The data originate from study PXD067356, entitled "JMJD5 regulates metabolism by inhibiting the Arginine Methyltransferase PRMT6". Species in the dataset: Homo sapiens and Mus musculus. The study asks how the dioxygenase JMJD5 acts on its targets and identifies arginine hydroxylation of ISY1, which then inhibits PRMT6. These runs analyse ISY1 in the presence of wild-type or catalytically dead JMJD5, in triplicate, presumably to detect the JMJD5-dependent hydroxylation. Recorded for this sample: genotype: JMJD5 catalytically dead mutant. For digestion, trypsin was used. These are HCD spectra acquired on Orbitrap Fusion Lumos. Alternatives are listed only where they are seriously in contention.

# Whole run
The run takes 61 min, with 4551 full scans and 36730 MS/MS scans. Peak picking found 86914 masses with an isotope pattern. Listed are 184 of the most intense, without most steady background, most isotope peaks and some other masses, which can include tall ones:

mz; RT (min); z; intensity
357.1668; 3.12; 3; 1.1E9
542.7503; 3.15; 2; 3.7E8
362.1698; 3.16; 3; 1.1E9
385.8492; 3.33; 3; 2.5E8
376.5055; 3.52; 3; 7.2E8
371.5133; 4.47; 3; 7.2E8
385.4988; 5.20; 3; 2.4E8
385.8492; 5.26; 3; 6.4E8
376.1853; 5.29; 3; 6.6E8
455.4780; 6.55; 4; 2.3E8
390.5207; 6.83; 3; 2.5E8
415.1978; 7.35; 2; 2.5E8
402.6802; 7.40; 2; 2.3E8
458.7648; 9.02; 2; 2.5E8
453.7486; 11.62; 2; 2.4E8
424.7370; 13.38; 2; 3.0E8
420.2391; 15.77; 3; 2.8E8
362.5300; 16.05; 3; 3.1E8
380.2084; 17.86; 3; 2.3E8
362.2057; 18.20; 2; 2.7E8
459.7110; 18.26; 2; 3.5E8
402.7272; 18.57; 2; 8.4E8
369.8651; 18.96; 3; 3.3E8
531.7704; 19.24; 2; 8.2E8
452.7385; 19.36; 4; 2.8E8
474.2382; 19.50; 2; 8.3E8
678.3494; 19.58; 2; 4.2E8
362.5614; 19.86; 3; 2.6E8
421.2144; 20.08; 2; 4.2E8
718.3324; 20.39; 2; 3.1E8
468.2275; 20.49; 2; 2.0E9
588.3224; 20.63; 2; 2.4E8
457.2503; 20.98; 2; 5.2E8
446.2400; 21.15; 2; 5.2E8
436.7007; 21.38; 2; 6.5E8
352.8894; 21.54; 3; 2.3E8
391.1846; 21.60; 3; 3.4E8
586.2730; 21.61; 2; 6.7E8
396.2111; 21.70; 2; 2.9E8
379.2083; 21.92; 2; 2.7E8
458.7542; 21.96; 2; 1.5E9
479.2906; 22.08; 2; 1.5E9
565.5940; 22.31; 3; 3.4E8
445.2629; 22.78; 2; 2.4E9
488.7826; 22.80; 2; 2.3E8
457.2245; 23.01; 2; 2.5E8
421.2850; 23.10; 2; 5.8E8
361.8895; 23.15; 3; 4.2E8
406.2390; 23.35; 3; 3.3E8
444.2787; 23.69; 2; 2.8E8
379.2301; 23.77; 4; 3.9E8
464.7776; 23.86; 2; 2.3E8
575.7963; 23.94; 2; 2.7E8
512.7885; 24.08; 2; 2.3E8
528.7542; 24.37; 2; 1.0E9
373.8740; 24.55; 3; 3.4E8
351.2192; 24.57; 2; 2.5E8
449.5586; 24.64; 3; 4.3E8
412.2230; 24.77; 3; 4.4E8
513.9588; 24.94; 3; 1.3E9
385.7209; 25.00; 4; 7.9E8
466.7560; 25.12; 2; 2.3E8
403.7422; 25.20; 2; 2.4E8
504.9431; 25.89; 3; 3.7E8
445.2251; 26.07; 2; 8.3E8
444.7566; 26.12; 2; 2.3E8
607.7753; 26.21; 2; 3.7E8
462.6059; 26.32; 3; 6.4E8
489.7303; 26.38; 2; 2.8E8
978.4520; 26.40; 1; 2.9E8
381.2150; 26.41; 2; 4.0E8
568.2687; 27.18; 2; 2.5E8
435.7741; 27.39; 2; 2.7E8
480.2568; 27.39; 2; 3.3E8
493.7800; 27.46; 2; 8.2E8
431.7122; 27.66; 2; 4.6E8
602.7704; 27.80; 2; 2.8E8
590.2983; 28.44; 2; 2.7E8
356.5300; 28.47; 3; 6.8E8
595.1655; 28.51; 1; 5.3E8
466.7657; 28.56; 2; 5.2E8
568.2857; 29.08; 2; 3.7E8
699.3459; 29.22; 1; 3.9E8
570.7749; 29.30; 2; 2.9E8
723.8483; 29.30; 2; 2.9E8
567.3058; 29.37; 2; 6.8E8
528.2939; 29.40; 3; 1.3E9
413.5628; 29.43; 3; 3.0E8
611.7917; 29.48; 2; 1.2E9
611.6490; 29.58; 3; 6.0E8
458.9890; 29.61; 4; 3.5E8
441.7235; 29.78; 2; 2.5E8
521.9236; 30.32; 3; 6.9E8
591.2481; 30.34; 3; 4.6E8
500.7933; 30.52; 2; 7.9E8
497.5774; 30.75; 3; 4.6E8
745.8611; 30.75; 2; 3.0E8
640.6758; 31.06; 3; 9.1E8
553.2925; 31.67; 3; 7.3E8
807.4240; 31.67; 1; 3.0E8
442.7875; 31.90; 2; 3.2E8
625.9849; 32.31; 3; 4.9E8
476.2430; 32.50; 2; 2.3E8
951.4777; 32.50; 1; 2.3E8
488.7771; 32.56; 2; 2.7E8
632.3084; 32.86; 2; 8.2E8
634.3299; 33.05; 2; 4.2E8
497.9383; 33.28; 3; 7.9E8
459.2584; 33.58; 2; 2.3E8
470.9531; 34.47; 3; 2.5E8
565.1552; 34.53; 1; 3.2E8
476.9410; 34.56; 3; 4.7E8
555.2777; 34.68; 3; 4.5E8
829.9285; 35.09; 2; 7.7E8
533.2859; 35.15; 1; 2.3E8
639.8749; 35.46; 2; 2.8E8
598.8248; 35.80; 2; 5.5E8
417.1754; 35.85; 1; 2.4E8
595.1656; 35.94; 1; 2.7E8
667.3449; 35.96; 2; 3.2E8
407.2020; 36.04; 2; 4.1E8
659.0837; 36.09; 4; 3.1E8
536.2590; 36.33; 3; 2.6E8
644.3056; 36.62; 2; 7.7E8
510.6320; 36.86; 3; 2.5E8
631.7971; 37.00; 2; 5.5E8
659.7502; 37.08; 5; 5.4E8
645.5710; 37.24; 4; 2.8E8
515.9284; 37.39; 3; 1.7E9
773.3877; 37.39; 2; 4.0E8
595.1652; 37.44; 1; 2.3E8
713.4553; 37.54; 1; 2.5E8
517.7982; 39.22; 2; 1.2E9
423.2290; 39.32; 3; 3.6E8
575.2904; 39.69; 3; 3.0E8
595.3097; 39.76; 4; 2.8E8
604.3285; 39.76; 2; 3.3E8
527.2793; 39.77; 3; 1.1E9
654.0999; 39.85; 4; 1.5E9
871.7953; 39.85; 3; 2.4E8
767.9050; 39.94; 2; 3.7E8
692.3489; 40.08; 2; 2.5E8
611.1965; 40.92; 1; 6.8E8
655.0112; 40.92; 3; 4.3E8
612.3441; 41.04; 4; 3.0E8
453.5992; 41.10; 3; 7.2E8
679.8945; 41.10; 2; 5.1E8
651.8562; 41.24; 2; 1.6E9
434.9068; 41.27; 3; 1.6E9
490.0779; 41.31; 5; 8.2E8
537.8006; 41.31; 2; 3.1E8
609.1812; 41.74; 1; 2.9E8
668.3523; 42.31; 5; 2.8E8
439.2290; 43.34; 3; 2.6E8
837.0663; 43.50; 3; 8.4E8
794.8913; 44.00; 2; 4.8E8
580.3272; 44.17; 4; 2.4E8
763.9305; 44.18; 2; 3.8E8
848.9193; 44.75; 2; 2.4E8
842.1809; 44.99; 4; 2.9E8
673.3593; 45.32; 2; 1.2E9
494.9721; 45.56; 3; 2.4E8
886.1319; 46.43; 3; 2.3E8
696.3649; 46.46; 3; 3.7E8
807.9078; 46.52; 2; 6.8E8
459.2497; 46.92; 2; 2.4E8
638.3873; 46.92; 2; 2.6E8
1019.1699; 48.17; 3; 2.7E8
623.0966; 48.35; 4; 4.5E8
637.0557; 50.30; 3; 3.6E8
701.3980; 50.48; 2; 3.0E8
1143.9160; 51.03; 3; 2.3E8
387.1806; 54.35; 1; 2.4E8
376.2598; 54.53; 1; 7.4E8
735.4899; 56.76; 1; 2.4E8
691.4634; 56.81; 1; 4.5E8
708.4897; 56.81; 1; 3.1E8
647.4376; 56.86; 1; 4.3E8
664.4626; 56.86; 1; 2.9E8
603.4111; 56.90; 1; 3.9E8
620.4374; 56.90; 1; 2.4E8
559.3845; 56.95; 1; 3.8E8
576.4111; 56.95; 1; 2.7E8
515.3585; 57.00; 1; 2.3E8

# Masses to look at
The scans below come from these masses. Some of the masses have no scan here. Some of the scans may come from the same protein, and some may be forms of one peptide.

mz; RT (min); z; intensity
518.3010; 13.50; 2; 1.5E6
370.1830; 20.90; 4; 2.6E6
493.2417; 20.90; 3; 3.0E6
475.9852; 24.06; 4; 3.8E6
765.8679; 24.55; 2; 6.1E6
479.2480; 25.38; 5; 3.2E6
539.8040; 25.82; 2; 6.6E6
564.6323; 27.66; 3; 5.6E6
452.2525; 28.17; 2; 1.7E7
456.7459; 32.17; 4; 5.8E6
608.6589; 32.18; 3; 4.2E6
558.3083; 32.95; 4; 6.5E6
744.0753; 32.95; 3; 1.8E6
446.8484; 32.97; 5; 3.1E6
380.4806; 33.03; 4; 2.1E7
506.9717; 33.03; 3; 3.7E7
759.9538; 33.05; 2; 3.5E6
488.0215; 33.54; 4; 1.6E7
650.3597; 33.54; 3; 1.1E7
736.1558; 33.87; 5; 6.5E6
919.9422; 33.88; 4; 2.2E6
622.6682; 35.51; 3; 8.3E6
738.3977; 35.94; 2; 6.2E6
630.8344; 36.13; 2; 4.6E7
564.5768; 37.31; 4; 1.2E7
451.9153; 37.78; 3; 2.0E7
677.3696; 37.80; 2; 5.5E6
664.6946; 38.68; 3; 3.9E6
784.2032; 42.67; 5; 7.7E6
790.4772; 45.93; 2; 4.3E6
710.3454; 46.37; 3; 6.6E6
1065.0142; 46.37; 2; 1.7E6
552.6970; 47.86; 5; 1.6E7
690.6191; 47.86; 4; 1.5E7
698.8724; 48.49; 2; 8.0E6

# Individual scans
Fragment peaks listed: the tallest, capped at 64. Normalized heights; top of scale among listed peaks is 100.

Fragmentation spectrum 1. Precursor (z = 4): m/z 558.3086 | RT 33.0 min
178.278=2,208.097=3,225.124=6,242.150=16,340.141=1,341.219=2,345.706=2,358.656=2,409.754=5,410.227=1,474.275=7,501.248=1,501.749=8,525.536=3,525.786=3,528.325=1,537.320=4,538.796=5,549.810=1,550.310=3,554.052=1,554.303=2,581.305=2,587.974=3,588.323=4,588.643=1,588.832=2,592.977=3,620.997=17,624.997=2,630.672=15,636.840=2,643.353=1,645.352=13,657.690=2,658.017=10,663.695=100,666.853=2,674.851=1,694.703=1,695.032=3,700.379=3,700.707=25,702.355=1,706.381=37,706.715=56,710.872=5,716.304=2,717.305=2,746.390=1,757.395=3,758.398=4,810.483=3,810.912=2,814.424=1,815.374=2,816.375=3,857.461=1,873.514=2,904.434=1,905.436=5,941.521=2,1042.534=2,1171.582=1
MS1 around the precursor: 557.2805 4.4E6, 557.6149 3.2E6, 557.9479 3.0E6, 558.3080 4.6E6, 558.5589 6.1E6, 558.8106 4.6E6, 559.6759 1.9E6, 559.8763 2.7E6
Top hit: LQVLREAMNVEEPVRRYK, probability 99%
Protein: Tyrosine-protein phosphatase non-receptor type 13 (PTPN13, Q12923)
Fragment ions:
225.124,b2-17
242.150,b2
341.219,b3
409.754,y6^2
474.275,y7^2
538.796,y8^2
554.052,precursor-17^4
554.303,precursor-17^4 M+1
592.977,y14^3
630.672,y15^3
636.840,y10-17^2
645.352,y10^2
663.695,y16^3
702.355,y11-17^2
706.381,y17^3
706.715,y17^3 M+1
710.872,y11^2
746.390,y12^2
810.483,b7
810.912,y13^2
941.521,b8

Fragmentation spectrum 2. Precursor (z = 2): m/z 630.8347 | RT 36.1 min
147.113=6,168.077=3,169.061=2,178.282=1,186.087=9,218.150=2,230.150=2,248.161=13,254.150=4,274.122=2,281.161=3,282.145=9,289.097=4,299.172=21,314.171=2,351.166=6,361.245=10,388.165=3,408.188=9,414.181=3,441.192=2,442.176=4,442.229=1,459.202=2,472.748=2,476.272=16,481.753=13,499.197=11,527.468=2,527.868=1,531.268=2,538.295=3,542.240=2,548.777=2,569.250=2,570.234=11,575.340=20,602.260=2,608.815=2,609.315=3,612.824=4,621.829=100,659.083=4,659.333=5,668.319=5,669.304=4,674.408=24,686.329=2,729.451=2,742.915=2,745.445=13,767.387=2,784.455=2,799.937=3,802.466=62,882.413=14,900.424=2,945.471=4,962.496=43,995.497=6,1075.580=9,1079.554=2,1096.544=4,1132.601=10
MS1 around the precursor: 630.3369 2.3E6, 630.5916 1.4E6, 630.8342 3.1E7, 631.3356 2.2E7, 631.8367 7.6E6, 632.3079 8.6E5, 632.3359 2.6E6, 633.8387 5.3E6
Top hit: QGLC(cam)GAVVDLTK, probability 99%
Protein: DNA repair and recombination protein RAD54B (RAD54B, Q9Y620)
Fragment ions:
147.113,y1
168.077,b2-18
169.061,b2-17
186.087,b2
230.150,y2-18
248.161,y2
274.122,internal-LC(cam)
281.161,b3-18
282.145,b3-17
289.097,internal-C(cam)GA
299.172,b3
314.171,internal-VVD
361.245,y3
388.165,internal-GLC(cam)G
441.192,b4-18
442.176,b4-17
459.202,b4
472.748,y9-18^2
476.272,y4
481.753,y9^2
499.197,b5-17
538.295,y10^2
569.250,b6-18
570.234,b6-17
575.340,y5
621.829,precursor-18^2
668.319,b7-18
669.304,b7-17
674.408,y6
686.329,b7
745.445,y7
767.387,b8-18
784.455,y8-18
802.466,y8
882.413,b9-18
900.424,b9
945.471,y9-17
962.496,y9
995.497,b10-18
1075.580,y10
1096.544,b11-18
1132.601,y11

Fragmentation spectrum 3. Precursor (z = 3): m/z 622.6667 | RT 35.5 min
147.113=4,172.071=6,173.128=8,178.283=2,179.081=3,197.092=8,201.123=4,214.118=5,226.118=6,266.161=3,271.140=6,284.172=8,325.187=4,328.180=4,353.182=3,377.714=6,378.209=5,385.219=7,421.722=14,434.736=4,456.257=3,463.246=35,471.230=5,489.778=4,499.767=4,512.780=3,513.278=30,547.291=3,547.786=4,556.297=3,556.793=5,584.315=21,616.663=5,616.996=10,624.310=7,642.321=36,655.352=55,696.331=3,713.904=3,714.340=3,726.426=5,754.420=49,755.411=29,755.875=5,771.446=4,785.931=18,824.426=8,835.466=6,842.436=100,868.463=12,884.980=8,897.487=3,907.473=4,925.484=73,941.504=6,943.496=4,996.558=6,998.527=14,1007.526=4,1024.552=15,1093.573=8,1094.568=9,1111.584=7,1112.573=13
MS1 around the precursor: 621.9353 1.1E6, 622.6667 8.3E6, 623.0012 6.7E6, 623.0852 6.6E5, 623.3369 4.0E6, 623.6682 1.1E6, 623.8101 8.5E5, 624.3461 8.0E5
Top hit: (carb)-GDRVLAVNGVSLEGATHK, probability 80%
Protein: Tyrosine-protein phosphatase non-receptor type 13 (PTPN13, Q12923), if the peptide is right
Fragment ions:
147.113,y1
172.071,internal-NG
173.128,internal-SL-28
201.123,internal-SL
214.118,internal-VN
266.161,y2-18
271.140,internal-VNG
284.172,y2
328.180,b6^2
377.714,b7^2
378.209,y7^2
385.219,y3
421.722,y8^2
434.736,b8^2
456.257,y4
463.246,b9^2
471.230,b4
499.767,y10^2
512.780,b10^2
513.278,y5
547.291,b11-18^2
547.786,b11-17^2
556.297,b11^2
556.793,y11^2
584.315,b5
616.663,precursor-18^3
616.996,precursor-17^3
624.310,y6-18
642.321,y6
655.352,b6
726.426,a7
754.420,b7
755.411,y7
824.426,y8-18
842.436,y8
868.463,b8
897.487,a9
907.473,b9-18
925.484,b9
941.504,y9
996.558,a10
998.527,y10
1007.526,b10-17
1024.552,b10
1093.573,b11-18
1094.568,b11-17
1111.584,b11
1112.573,y11

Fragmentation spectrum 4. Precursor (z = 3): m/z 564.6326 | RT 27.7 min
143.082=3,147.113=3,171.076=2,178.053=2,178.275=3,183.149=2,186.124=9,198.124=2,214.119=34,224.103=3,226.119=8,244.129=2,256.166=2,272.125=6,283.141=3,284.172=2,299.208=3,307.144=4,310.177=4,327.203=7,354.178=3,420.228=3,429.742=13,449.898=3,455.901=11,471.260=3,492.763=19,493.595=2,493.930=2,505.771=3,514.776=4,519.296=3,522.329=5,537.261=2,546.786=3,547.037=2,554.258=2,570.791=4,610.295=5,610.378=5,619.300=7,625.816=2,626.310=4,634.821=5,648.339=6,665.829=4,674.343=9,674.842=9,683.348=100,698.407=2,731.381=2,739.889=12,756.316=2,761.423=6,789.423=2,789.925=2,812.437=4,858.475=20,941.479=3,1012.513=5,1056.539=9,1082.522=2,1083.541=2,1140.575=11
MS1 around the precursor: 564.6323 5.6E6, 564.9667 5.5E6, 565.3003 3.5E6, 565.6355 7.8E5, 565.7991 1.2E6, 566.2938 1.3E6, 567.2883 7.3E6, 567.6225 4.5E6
Top hit: (carb)-AVIPQGAAESDGRIHK, probability 85%
Protein: Tyrosine-protein phosphatase non-receptor type 13 (PTPN13, Q12923)
Fragment ions:
143.082,internal-AA
147.113,y1
186.124,a2
198.124,internal-PQ-28
214.119,b2
226.119,internal-PQ
272.125,internal-AAE
283.141,internal-PQG
284.172,y2
299.208,a3
327.203,b3
354.178,internal-PQGA
455.901,y13^3
493.595,y14^3
493.930,y14^3 M+1
554.258,internal-PQGAAE
570.791,y11^2
610.378,y5
625.816,y12-18^2
626.310,y12-17^2
634.821,y12^2
674.343,y13-18^2
674.842,y13-18^2 M+1
683.348,y13^2
731.381,y14-17^2
739.889,y14^2
789.423,y15^2
789.925,y15^2 M+1
812.437,y7
941.479,y8
1012.513,y9
1140.575,y11

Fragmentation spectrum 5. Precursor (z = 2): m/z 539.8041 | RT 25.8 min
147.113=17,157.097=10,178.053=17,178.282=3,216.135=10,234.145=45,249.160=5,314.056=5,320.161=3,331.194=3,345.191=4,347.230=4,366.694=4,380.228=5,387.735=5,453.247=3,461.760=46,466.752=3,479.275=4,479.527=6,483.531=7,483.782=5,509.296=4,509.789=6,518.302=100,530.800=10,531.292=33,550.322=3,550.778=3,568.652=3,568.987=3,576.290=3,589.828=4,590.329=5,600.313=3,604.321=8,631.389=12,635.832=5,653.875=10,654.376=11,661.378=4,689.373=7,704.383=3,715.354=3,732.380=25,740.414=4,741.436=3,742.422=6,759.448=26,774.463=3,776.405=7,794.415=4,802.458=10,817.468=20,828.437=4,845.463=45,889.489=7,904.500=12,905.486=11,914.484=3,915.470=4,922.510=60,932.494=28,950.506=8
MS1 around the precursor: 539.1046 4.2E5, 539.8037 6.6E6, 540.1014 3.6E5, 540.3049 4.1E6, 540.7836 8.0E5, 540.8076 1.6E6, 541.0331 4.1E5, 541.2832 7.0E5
Top hit: (carb)-IYQRQISK, probability 90%
Protein: DNA repair and recombination protein RAD54B (RAD54B, Q9Y620)
Fragment ions:
147.113,y1
157.097,b1
216.135,y2-18
234.145,y2
320.161,b2
347.230,y3
366.694,b5^2
380.228,y6^2
453.247,y7-17^2
461.760,y7^2
466.752,b7^2
530.800,precursor-18^2
531.292,precursor-17^2
576.290,internal-YQRQ
604.321,b4
631.389,y5
704.383,a5
715.354,b5-17
732.380,b5
741.436,y6-18
742.422,y6-17
759.448,y6
817.468,a6
828.437,b6-17
845.463,b6
904.500,y7-18
905.486,y7-17
914.484,b7-18
915.470,b7-17
922.510,y7
932.494,b7

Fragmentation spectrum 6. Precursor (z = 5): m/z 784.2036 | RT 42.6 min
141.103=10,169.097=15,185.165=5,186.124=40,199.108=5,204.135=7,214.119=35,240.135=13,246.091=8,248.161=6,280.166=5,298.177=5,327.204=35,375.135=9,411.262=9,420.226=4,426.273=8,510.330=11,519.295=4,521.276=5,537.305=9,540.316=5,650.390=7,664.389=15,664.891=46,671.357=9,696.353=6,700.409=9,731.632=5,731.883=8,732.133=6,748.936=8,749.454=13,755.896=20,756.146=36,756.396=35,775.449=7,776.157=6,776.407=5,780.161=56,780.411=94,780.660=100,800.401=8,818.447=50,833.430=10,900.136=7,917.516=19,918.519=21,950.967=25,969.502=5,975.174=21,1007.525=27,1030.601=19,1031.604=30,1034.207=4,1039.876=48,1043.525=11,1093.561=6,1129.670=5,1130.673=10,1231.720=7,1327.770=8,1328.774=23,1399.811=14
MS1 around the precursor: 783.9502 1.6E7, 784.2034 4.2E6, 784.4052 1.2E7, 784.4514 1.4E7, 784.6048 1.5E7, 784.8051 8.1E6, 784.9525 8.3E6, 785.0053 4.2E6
Top hit: NVIVNMEPPPQTVAELVGKPSHQMSRSDAESLAGVTK, probability 90%
Protein: Tyrosine-protein phosphatase non-receptor type 13 (PTPN13, Q12923)
Fragment ions:
186.124,a2
214.119,b2
248.161,y2
327.204,b3
375.135,internal-NME
420.226,internal-PPPQ
426.273,b4
521.276,internal-PPPQT
540.316,b5
671.357,b6
800.401,b7
833.430,y24^3
900.136,y26^3
950.967,y18^2
975.174,y28^3
1007.525,y29^3
1039.876,y30^3
1043.525,y20^2

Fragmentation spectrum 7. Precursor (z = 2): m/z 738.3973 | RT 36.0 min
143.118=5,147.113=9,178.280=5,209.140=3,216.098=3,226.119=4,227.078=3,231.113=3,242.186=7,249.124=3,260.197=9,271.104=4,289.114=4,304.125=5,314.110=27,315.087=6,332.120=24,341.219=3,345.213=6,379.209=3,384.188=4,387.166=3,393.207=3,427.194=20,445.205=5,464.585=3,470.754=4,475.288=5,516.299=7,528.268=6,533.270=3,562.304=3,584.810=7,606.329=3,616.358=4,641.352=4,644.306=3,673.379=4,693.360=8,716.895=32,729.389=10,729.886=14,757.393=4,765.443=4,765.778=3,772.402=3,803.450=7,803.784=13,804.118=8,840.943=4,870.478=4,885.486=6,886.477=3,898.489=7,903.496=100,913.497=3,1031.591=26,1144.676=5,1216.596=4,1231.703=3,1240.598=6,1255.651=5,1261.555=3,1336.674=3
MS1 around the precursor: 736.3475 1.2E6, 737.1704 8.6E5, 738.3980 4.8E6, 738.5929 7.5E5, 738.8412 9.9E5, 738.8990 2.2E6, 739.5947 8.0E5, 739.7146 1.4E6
Top hit: (carb)-SNSLKPLSMSQLK, probability 90%
Protein: DNA repair and recombination protein RAD54B (RAD54B, Q9Y620)
Fragment ions:
147.113,y1
216.098,internal-SQ
227.078,b2-18
242.186,y2-18
260.197,y2
304.125,a3
314.110,b3-18
332.120,b3
427.194,b4-18
445.205,b4
475.288,y4
516.299,y9^2
606.329,y5
616.358,y11^2
644.306,internal-PLSMSQ
673.379,y12^2
693.360,y6
729.389,precursor-18^2
729.886,precursor-17^2
885.486,y8-18
886.477,y8-17
903.496,y8
1031.591,y9
1144.676,y10
1216.596,b11
1231.703,y11

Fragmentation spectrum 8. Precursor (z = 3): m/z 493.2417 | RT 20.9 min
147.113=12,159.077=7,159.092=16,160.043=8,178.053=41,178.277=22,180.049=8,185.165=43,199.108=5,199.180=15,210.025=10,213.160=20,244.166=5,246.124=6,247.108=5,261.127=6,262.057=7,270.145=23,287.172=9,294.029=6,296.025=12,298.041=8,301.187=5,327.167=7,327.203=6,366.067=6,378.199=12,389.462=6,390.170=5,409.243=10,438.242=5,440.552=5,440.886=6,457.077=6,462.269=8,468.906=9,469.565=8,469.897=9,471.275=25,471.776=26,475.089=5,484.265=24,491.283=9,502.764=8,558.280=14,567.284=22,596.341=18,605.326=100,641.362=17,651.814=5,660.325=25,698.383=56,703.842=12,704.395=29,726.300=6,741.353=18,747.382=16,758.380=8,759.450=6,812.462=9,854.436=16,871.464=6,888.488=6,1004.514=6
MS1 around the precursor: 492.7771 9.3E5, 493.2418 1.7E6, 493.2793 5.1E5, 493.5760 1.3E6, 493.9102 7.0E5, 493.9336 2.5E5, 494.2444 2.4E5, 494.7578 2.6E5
Top hit: ASWEEKPREMSK, probability 99%
Protein: Tyrosine-protein phosphatase non-receptor type 13 (PTPN13, Q12923)
Fragment ions:
147.113,y1
159.077,b2
159.092,immonium W
438.242,y7^2
440.552,y10^3
440.886,y10^3 M+1
469.565,y11^3
469.897,y11^3 M+1
502.764,y8^2
558.280,y9-18^2
567.284,y9^2
651.814,y10-17^2
660.325,y10^2
703.842,y11^2
747.382,y6
1004.514,y8

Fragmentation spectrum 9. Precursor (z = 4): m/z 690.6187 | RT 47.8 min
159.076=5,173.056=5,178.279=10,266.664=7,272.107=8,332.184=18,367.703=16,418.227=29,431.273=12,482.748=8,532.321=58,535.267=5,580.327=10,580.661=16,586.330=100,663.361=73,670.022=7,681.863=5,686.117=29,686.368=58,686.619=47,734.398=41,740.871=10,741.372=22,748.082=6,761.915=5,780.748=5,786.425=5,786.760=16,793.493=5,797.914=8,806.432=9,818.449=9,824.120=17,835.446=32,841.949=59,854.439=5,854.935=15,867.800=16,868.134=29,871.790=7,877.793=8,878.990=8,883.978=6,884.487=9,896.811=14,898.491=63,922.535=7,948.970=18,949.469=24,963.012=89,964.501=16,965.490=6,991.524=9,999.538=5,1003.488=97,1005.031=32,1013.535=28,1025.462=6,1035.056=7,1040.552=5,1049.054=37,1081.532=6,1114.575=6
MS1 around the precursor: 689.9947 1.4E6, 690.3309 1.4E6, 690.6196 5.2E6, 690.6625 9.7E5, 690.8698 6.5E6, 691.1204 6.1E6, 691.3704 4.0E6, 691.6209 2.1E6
Top hit: ASMLDITRDPLREIALETAMTQRK, probability 99%
Protein: Tyrosine-protein phosphatase non-receptor type 13 (PTPN13, Q12923)
Fragment ions:
159.076,b2
266.664,y4^2
272.107,b3-18
332.184,y5^2
367.703,y6^2
418.227,y7^2
431.273,y3
482.748,y8^2
532.321,y4
586.330,y15^3
663.361,y5
686.117,precursor-18^4
686.368,precursor-17^4
686.619,precursor-17^4 M+1
734.398,y6
741.372,b13-17^2
748.082,y19^3
786.425,y20^3
797.914,b14-17^2
806.432,b14^2
824.120,y21^3
835.446,y7
841.949,b15^2
867.800,y22^3
868.134,y22^3 M+1
871.790,b23^3
878.990,y15^2
896.811,y23^3
898.491,b16^2
963.012,b17^2
1003.488,b9
1005.031,b18-17^2
1013.535,b18^2
1049.054,b19^2
1114.575,b20^2

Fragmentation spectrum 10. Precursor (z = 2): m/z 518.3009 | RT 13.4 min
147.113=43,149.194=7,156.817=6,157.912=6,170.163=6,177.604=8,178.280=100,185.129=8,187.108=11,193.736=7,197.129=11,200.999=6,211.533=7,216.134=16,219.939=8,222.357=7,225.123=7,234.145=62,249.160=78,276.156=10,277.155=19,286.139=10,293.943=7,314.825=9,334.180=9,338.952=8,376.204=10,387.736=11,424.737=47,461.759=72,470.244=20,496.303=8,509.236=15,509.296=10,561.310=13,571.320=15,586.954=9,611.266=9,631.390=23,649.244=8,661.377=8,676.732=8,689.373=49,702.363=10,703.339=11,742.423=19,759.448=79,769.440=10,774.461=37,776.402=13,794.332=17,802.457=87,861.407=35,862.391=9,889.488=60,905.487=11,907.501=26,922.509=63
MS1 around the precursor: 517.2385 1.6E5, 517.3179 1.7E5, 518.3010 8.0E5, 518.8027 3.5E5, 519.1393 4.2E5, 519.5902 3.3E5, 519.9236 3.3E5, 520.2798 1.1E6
Compared with scan 5, this peptide measures about 43.01 Da lighter. Shared peaks include that scan's y1, y2, y5, y6, y7 and y7^2. Shifted by that mass: scan 5's b2 to 277.155, b4 to 561.310, b5 to 689.373, b6 to 802.457, b7 to 889.488.
Top hit: IYQRQISK, probability 99%
Protein: DNA repair and recombination protein RAD54B (RAD54B, Q9Y620)
Fragment ions:
147.113,y1
216.134,y2-18
234.145,y2
249.160,a2
277.155,b2
461.759,y7^2
509.296,precursor-18^2
561.310,b4
631.390,y5
661.377,a5
689.373,b5
742.423,y6-17
759.448,y6
774.461,a6
802.457,b6
889.488,b7
905.487,y7-17
922.509,y7

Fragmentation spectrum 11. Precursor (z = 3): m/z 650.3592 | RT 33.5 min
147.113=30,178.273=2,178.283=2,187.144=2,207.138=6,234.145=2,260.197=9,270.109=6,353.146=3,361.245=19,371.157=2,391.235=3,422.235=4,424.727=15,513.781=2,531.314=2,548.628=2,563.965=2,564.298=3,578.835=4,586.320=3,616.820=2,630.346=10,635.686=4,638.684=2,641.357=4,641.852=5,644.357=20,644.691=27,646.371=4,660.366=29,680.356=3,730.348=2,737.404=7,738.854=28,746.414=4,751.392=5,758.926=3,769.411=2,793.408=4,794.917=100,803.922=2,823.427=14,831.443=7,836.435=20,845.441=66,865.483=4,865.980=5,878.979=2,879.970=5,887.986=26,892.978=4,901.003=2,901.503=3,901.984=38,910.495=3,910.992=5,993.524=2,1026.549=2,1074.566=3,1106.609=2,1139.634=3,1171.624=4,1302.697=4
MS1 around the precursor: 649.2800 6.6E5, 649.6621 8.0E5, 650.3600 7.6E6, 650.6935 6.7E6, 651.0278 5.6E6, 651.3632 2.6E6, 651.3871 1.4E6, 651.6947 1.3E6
Top hit: MALRQSRLSLYPGDTIK, probability 99%
Protein: Tyrosine-protein phosphatase non-receptor type 13 (PTPN13, Q12923)
Fragment ions:
147.113,y1
260.197,y2
270.109,internal-PGD
361.245,y3
371.157,internal-PGDT
422.235,b7^2
513.781,b9-17^2
578.835,b10^2
630.346,y6
644.357,precursor-18^3
644.691,precursor-17^3
660.366,b11^2
737.404,b13^2
793.408,y7
794.917,b14^2
836.435,b15-18^2
845.441,b15^2
865.483,y15-17^2
865.980,y15-17^2 M+1
892.978,b16-18^2
901.003,y16-17^2
901.503,y16-17^2 M+1
901.984,b16^2
993.524,y9
1026.549,b9-17
1106.609,y10
1139.634,b10-17
1302.697,b11-17

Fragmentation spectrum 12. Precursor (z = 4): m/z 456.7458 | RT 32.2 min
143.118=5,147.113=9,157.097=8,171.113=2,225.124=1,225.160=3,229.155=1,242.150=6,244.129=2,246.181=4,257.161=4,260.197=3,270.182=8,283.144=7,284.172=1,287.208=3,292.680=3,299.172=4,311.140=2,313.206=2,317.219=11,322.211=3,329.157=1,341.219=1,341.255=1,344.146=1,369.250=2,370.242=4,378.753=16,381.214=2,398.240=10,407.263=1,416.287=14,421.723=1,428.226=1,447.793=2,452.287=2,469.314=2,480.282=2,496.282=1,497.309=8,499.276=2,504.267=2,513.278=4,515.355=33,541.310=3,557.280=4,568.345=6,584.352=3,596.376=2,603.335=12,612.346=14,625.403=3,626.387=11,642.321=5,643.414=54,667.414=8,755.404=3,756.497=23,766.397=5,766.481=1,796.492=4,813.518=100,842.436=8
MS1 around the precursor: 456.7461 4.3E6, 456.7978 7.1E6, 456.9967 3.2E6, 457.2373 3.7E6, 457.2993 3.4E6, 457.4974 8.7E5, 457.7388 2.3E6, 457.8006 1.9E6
Top hit: GDRVLAVN(deam)GVSLEGATHK, probability 85%
Protein: Tyrosine-protein phosphatase non-receptor type 13 (PTPN13, Q12923)
Fragment ions:
147.113,y1
284.172,y2
329.157,b3
421.723,y8^2
428.226,b4
499.276,y15^3
513.278,y5
541.310,b5
557.280,y11^2
584.352,a6
612.346,b6
642.321,y6
755.404,y7
842.436,y8

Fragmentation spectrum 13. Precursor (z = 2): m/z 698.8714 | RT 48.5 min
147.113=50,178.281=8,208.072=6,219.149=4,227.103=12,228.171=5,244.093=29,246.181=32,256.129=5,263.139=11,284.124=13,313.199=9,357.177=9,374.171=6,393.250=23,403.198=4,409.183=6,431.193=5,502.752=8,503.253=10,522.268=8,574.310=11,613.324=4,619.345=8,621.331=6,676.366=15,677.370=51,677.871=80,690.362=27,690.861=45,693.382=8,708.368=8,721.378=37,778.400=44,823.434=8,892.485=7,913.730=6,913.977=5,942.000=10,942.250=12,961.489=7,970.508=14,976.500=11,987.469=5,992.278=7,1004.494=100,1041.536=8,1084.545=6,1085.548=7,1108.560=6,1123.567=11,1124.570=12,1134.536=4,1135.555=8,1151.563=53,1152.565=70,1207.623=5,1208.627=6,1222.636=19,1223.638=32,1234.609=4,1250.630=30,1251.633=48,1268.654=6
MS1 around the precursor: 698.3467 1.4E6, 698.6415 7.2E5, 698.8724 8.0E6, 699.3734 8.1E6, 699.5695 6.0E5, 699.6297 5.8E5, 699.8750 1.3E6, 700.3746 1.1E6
Top hit: (carb)-LRNFFGPEFVK, probability 75%
Protein: Tyrosine-protein phosphatase non-receptor type 13 (PTPN13, Q12923), if the peptide is right
Fragment ions:
147.113,y1
227.103,internal-PE
228.171,y2-18
246.181,y2
284.124,internal-GPE
313.199,b2
374.171,internal-PEF
393.250,y3
431.193,internal-FGPE
502.752,b8^2
503.253,b8^2 M+1
574.310,b4
619.345,y5
676.366,y6
690.362,precursor-17^2
693.382,a5
721.378,b5
778.400,b6
823.434,y7
970.508,y8
976.500,a8
987.469,b8-17
1004.494,b8
1084.545,y9
1085.548,y9 M+1
1123.567,a9
1124.570,a9 M+1
1134.536,b9-17
1151.563,b9
1152.565,b9 M+1
1222.636,y10-18
1250.630,b10

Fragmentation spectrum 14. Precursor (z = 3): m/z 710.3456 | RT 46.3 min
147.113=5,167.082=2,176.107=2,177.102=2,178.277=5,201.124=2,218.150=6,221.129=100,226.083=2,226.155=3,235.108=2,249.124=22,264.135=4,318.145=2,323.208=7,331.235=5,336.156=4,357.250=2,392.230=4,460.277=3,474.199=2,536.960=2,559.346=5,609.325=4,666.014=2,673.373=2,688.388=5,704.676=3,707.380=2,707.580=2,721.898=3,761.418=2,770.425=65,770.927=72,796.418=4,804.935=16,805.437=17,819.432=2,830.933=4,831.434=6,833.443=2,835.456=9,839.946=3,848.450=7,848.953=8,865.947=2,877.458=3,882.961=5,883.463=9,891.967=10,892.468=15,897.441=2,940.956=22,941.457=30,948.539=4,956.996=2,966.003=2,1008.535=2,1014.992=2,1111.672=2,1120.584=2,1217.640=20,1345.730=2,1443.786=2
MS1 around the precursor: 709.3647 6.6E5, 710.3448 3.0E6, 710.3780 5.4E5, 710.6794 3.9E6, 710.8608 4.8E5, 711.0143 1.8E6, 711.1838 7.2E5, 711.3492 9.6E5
Top hit: TFSSS(ph)PPKPGDIFEVELAK, probability 98%
Protein: Tyrosine-protein phosphatase non-receptor type 13 (PTPN13, Q12923)
Fragment ions:
147.113,y1
201.124,y2-17
218.150,y2
221.129,a2
226.155,internal-PK
235.108,internal-FS
249.124,b2
318.145,b3-18
323.208,internal-PPK
331.235,y3
336.156,b3
460.277,y4
559.346,y5
609.325,y11^2
673.373,y12^2
688.388,y6
704.676,precursor-17^3
721.898,y13^2
761.418,y14-18^2
770.425,y14^2
770.927,y14^2 M+1
804.935,y15-98^2
805.437,y15-98^2 M+1
835.456,y7
848.450,y16-98^2
848.953,y16-98^2 M+1
891.967,y17-98^2
892.468,y17-98^2 M+1
897.441,y16^2
940.956,y17^2
941.457,y17^2 M+1
948.539,y8
1120.584,y10
1217.640,y11
1345.730,y12

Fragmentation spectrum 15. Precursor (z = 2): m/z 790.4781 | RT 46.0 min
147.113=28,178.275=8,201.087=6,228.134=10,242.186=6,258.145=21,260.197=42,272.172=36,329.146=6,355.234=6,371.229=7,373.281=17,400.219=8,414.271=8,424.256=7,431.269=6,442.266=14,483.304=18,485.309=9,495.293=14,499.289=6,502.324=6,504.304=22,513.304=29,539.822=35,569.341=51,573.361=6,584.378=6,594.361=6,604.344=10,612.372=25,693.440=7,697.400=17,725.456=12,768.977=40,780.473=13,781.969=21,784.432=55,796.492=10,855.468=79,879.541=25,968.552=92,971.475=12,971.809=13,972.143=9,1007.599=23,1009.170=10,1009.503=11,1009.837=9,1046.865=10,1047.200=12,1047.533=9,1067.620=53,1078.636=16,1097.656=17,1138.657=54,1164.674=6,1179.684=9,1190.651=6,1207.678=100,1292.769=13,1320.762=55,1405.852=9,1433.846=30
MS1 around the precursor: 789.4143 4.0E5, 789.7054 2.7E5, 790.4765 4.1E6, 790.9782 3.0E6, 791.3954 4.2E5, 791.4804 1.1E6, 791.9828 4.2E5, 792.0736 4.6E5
Top hit: (carb)-LAVRPLSVQAEILK, probability 65%
Protein: Tyrosine-protein phosphatase non-receptor type 13 (PTPN13, Q12923), if the peptide is right
Fragment ions:
147.113,y1
201.087,internal-AE
228.134,b2
242.186,y2-18
260.197,y2
329.146,internal-QAE
373.281,y3
431.269,b8-18^2
483.304,b4
495.293,b9-18^2
502.324,y4
504.304,b9^2
539.822,b10^2
573.361,y5
604.344,b11^2
693.440,b6
780.473,b7
781.969,precursor-17^2
879.541,b8
1007.599,b9
1078.636,b10
1097.656,y10
1179.684,a11
1190.651,b11-17
1207.678,b11
1292.769,a12
1320.762,b12
1405.852,y13-18
1433.846,b13

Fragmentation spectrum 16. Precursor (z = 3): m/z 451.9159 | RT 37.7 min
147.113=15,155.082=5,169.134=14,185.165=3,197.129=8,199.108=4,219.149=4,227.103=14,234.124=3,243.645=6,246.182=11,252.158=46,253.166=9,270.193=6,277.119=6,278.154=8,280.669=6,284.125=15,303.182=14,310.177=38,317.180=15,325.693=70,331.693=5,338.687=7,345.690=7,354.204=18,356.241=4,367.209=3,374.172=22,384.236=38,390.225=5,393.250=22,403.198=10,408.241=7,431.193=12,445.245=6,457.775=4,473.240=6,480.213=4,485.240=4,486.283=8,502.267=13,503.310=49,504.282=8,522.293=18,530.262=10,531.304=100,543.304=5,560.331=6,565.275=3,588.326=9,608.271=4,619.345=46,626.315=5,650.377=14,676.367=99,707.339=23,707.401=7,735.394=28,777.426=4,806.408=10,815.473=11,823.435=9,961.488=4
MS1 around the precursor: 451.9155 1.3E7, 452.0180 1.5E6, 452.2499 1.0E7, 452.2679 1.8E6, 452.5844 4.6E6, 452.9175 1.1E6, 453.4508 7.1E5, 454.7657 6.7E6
Top hit: LRNFFGPEFVK, probability 99%
Protein: Tyrosine-protein phosphatase non-receptor type 13 (PTPN13, Q12923)
Fragment ions:
147.113,y1
155.082,internal-GP
197.129,y3^2
199.108,internal-PE-28
227.103,internal-PE
246.182,y2
253.166,b2-17
270.193,b2
277.119,internal-EF
284.125,internal-GPE
310.177,y5^2
338.687,y6^2
356.241,a3
367.209,b3-17
374.172,internal-PEF
384.236,b3
393.250,y3
431.193,internal-FGPE
473.240,internal-PEFV
503.310,a4
504.282,y4-18
522.293,y4
531.304,b4
619.345,y5
676.367,y6
707.401,a6
735.394,b6
806.408,y7-17
823.435,y7
961.488,b8

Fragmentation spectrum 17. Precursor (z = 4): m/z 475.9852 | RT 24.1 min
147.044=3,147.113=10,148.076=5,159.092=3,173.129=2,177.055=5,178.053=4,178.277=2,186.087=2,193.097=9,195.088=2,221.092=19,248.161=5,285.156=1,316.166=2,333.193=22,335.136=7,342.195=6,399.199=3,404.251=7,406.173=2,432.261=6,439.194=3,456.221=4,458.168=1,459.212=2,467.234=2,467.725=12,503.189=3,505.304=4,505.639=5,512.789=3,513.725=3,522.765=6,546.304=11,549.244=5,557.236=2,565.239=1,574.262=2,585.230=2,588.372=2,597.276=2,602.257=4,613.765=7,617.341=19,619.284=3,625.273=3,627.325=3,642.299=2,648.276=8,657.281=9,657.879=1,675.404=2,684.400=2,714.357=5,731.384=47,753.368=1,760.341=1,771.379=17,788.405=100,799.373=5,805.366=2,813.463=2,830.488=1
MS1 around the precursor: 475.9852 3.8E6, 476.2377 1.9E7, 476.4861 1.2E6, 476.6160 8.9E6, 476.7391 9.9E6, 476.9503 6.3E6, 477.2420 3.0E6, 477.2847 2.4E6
Top hit: PSHQMSRSDAESLAGVTK, probability 90%
Protein: Tyrosine-protein phosphatase non-receptor type 13 (PTPN13, Q12923)
Fragment ions:
147.113,y1
248.161,y2
404.251,y4
513.725,b9^2
549.244,b10^2
588.372,y6
613.765,b11^2
648.276,b12-18^2
657.281,b12^2
675.404,y7

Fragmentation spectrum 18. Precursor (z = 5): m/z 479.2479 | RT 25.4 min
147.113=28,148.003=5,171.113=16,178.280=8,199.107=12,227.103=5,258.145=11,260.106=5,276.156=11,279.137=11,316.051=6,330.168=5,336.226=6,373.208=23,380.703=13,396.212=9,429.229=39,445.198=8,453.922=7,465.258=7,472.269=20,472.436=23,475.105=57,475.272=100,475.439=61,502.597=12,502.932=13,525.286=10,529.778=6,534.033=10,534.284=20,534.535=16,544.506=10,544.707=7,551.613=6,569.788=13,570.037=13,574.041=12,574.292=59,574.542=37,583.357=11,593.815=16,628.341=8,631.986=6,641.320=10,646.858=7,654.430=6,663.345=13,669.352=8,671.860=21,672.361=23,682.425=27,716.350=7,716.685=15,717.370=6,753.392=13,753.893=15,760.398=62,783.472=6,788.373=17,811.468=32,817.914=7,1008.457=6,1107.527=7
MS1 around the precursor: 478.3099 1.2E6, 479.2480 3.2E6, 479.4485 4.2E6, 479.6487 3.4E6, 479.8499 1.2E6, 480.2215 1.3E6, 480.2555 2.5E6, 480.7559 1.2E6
Top hit: VC(cam)QRLTEYGVHFHRVHPEK, probability 99%
Protein: Tyrosine-protein phosphatase non-receptor type 13 (PTPN13, Q12923)
Fragment ions:
147.113,y1
258.145,y2-18
260.106,b2
276.156,y2
373.208,y3
396.212,y9^3
445.198,internal-C(cam)QR
502.597,y12^3
502.932,y12^3 M+1
525.286,y8^2
593.815,y9^2
663.345,y11-17^2
671.860,y11^2
672.361,y11^2 M+1
753.392,y12^2
753.893,y12^2 M+1
817.914,y13^2
1107.527,b9

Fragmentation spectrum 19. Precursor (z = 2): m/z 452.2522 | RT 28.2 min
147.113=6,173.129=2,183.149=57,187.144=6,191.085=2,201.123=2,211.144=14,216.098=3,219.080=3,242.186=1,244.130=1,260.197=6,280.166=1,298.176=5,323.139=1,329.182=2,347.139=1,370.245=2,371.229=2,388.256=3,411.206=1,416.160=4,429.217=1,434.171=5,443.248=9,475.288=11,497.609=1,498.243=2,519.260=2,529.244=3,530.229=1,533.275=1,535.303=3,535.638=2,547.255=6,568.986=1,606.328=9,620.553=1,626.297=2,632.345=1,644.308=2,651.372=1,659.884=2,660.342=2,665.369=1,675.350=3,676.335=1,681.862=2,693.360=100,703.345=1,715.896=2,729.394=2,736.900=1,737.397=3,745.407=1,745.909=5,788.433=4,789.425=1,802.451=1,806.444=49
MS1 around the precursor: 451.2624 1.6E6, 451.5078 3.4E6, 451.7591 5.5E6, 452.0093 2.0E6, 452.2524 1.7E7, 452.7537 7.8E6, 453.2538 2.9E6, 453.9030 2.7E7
Relative to scan 7, this peptide measures about 572.29 Da lighter. Recurring here: that scan's y1, y2, y4, y5 and y6. Shifted by that mass: scan 7's b11 to 644.308 (b6 here).
Top hit: PLSMSQLK, probability 99%
Protein: DNA repair and recombination protein RAD54B (RAD54B, Q9Y620)
Fragment ions:
147.113,y1
173.129,internal-LS-28
183.149,a2
191.085,internal-SM-28
201.123,internal-LS
211.144,b2
216.098,internal-SQ
219.080,internal-SM
242.186,y2-18
260.197,y2
280.166,b3-18
298.176,b3
329.182,internal-SQL
347.139,internal-MSQ
370.245,y3-18
371.229,y3-17
388.256,y3
411.206,b4-18
429.217,b4
434.171,internal-SMSQ
443.248,precursor-18^2
475.288,y4
498.243,b5-18
606.328,y5
626.297,b6-18
644.308,b6
675.350,y6-18
676.335,y6-17
693.360,y6
788.433,y7-18
789.425,y7-17
806.444,y7

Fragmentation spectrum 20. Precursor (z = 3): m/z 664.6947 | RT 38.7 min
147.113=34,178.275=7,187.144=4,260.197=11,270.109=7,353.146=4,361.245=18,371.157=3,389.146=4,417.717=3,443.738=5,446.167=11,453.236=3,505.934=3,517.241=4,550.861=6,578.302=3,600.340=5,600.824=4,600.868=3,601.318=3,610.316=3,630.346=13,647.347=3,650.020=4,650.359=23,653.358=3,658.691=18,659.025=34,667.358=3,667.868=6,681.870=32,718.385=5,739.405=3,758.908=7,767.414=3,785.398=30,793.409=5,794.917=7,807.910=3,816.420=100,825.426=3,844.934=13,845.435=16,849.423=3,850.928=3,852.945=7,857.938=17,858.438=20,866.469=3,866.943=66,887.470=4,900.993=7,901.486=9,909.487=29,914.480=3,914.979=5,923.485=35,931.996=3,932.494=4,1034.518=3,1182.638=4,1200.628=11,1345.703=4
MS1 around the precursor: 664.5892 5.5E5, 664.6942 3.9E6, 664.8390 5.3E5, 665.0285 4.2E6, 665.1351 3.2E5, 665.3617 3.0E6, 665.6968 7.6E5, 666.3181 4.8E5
Relative to scan 11, this peptide measures about 43.01 Da heavier. Shared peaks include that scan's y1, y2, y3, y6 and y7. Shifted by that mass, divided by the ion's charge: that scan's b7^2 to 443.738, b10^2 to 600.340, b11^2 to 681.870, b13^2 to 758.908, b14^2 to 816.420.
Top hit: (carb)-MALRQSRLSLYPGDTIK, probability 60%
Protein: Tyrosine-protein phosphatase non-receptor type 13 (PTPN13, Q12923), if the peptide is right
Fragment ions:
147.113,y1
260.197,y2
270.109,internal-PGD
361.245,y3
371.157,internal-PGDT
443.738,b7^2
600.340,b10^2
630.346,y6
658.691,precursor-18^3
659.025,precursor-17^3
681.870,b11^2
739.405,y13^2
758.908,b13^2
793.409,y7
807.910,b14-17^2
816.420,b14^2
857.938,b15-18^2
858.438,b15-17^2
866.943,b15^2
914.480,b16-18^2
914.979,b16-17^2
923.485,b16^2
1182.638,b10-17
1345.703,b11-17

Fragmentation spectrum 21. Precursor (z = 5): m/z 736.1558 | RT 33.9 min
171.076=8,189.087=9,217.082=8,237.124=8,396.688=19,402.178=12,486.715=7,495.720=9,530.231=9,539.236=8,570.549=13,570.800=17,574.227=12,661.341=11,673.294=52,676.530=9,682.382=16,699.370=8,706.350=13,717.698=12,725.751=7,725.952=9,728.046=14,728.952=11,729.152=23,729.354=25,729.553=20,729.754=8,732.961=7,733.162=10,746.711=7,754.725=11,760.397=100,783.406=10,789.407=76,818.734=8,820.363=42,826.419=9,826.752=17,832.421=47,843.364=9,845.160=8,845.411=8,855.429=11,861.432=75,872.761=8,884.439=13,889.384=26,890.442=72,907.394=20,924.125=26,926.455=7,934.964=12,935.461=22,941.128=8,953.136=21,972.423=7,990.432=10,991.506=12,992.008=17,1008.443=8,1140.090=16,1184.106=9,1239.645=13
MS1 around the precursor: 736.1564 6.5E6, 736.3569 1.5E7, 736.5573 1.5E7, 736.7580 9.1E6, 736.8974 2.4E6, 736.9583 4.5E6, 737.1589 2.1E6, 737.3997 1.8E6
Top hit: TYHGDVFSTSSESPSIISSESDFRQVRRSEASK, probability 90%
Protein: Tyrosine-protein phosphatase non-receptor type 13 (PTPN13, Q12923)
Fragment ions:
171.076,internal-ST-18
189.087,internal-ST
217.082,internal-SE
237.124,a2
402.178,b3
495.720,b9-18^2
539.236,b10-18^2
574.227,b5
661.341,y17^3
673.294,b6
682.382,y11^2
728.046,y19^3
760.397,y20^3
783.406,y13^2
789.407,y21^3
820.363,b7
832.421,y22^3
861.432,y23^3
889.384,b8-18
890.442,y24^3
907.394,b8
924.125,y25^3
926.455,y16-17^2
934.964,y16^2
935.461,y16^2 M+1
953.136,y26^3
990.432,b9-18
991.506,y17^2
992.008,y17^2 M+1
1008.443,b9
1140.090,y20^2

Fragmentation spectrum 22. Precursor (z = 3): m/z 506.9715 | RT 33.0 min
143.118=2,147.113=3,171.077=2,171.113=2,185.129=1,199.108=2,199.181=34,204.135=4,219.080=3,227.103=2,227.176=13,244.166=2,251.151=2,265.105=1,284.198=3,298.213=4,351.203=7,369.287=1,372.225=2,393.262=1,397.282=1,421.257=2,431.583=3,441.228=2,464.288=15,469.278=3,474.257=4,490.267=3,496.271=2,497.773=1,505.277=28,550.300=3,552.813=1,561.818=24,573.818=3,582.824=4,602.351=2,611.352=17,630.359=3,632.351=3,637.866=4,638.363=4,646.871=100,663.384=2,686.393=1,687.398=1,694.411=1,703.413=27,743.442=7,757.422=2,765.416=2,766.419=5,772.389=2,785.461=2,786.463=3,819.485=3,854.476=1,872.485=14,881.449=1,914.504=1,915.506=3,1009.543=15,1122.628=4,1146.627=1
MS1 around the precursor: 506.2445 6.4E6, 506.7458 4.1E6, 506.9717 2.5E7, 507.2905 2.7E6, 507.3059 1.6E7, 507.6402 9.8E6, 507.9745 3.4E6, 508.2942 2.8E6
Top hit: LLAVIHELRPTEK, probability 99%
Protein: DNA repair and recombination protein RAD54B (RAD54B, Q9Y620)
Fragment ions:
143.118,internal-AV-28
147.113,y1
171.113,internal-AV
185.129,internal-LA
199.108,internal-PT
199.181,a2
227.176,b2
251.151,internal-IH
284.198,internal-LAV
298.213,b3
369.287,a4
372.225,y6^2
397.282,b4
421.257,internal-AVIH
431.583,y11^3
469.278,y12^3
474.257,y4
496.271,y8-18^2
505.277,y8^2
552.813,y9-18^2
561.818,y9^2
602.351,y10-18^2
611.352,y10^2
630.359,y5
637.866,y11-18^2
638.363,y11-17^2
646.871,y11^2
694.411,y12-18^2
703.413,y12^2
743.442,y6
854.476,y7-18
872.485,y7
1009.543,y8
1122.628,y9

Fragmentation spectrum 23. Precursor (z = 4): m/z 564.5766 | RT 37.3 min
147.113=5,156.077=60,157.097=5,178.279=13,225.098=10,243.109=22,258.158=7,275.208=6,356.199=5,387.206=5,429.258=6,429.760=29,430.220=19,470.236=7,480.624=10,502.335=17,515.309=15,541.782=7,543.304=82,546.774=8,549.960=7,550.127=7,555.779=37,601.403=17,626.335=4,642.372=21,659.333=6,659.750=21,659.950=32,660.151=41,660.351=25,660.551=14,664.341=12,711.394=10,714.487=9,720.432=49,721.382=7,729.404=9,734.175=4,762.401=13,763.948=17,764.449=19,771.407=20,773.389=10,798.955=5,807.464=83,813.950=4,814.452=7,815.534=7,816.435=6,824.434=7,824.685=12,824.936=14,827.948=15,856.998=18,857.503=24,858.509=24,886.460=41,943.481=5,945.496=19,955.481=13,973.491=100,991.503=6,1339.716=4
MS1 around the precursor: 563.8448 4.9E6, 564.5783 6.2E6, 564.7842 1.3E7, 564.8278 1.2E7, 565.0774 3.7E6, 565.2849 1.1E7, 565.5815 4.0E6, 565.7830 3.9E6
Top hit: RWSIVSSPEREITLVNLKK, probability 99%
Protein: Tyrosine-protein phosphatase non-receptor type 13 (PTPN13, Q12923)
Fragment ions:
147.113,y1
275.208,y2
356.199,b6-18^2
430.220,b3
470.236,internal-SPER
480.624,y12^3
502.335,y4
515.309,a4
543.304,b4
601.403,y5
642.372,b5
664.341,b11^2
711.394,b6-18
714.487,y6
720.432,y12^2
729.404,b6
762.401,b13-18^2
763.948,y13^2
764.449,y13^2 M+1
771.407,b13^2
798.955,y14-17^2
807.464,y14^2
815.534,y7
816.435,b7
827.948,b14^2
856.998,y15^2
857.503,y15^2 M+1

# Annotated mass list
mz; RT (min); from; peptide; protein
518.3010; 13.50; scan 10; IYQRQISK; RAD54B
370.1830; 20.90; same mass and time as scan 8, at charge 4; ASWEEKPREMSK; PTPN13
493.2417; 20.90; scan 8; ASWEEKPREMSK; PTPN13
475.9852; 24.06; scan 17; PSHQMSRSDAESLAGVTK; PTPN13
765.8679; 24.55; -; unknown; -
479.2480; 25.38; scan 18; VC(cam)QRLTEYGVHFHRVHPEK; PTPN13
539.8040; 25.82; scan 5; (carb)-IYQRQISK; RAD54B
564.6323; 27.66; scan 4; (carb)-AVIPQGAAESDGRIHK; PTPN13
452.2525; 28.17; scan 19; PLSMSQLK; RAD54B
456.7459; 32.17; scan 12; GDRVLAVN(deam)GVSLEGATHK; PTPN13
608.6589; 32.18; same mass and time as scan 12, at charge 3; GDRVLAVN(deam)GVSLEGATHK; PTPN13
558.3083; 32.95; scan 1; LQVLREAMNVEEPVRRYK; PTPN13
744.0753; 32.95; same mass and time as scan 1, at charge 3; LQVLREAMNVEEPVRRYK; PTPN13
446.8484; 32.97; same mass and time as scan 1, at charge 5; LQVLREAMNVEEPVRRYK; PTPN13
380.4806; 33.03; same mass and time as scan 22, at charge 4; LLAVIHELRPTEK; RAD54B
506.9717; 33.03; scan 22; LLAVIHELRPTEK; RAD54B
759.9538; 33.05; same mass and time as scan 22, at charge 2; LLAVIHELRPTEK; RAD54B
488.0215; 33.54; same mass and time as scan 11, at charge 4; MALRQSRLSLYPGDTIK; PTPN13
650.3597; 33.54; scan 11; MALRQSRLSLYPGDTIK; PTPN13
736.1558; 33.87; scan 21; TYHGDVFSTSSESPSIISSESDFRQVRRSEASK; PTPN13
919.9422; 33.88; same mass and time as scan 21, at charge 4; TYHGDVFSTSSESPSIISSESDFRQVRRSEASK; PTPN13
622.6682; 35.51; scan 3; (carb)-GDRVLAVNGVSLEGATHK (uncertain); PTPN13, if the peptide is right
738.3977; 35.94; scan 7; (carb)-SNSLKPLSMSQLK; RAD54B
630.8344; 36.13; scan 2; QGLC(cam)GAVVDLTK; RAD54B
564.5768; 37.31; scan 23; RWSIVSSPEREITLVNLKK; PTPN13
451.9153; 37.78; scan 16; LRNFFGPEFVK; PTPN13
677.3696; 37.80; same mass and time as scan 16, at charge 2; LRNFFGPEFVK; PTPN13
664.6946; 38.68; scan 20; (carb)-MALRQSRLSLYPGDTIK (uncertain); PTPN13, if the peptide is right
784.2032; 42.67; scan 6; NVIVNMEPPPQTVAELVGKPSHQMSRSDAESLAGVTK; PTPN13
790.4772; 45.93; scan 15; (carb)-LAVRPLSVQAEILK (uncertain); PTPN13, if the peptide is right
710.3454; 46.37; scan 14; TFSSS(ph)PPKPGDIFEVELAK; PTPN13
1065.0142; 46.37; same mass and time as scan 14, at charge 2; TFSSS(ph)PPKPGDIFEVELAK; PTPN13
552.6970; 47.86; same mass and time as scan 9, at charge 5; ASMLDITRDPLREIALETAMTQRK; PTPN13
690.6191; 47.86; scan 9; ASMLDITRDPLREIALETAMTQRK; PTPN13
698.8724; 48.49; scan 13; (carb)-LRNFFGPEFVK (uncertain); PTPN13, if the peptide is right

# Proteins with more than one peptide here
- Scans 1, 4, 6, 8, 9, 11, 12, 14, 16, 17, 18, 21 and 23: 13 peptides of Tyrosine-protein phosphatase non-receptor type 13 (PTPN13, Q12923). These scans cover residues 388-438, 494-545, 769-787, 957-968, 984-1020, 1080-1098, 1355-1373 and 1399-1432 of its 2485 residues. Scans 3, 13, 15 and 20 may belong here too.
- Scans 2, 5, 7, 10, 19 and 22: 5 peptides of DNA repair and recombination protein RAD54B (RAD54B, Q9Y620). These scans cover residues 650-662, 778-797 and 860-872 of its 910 residues.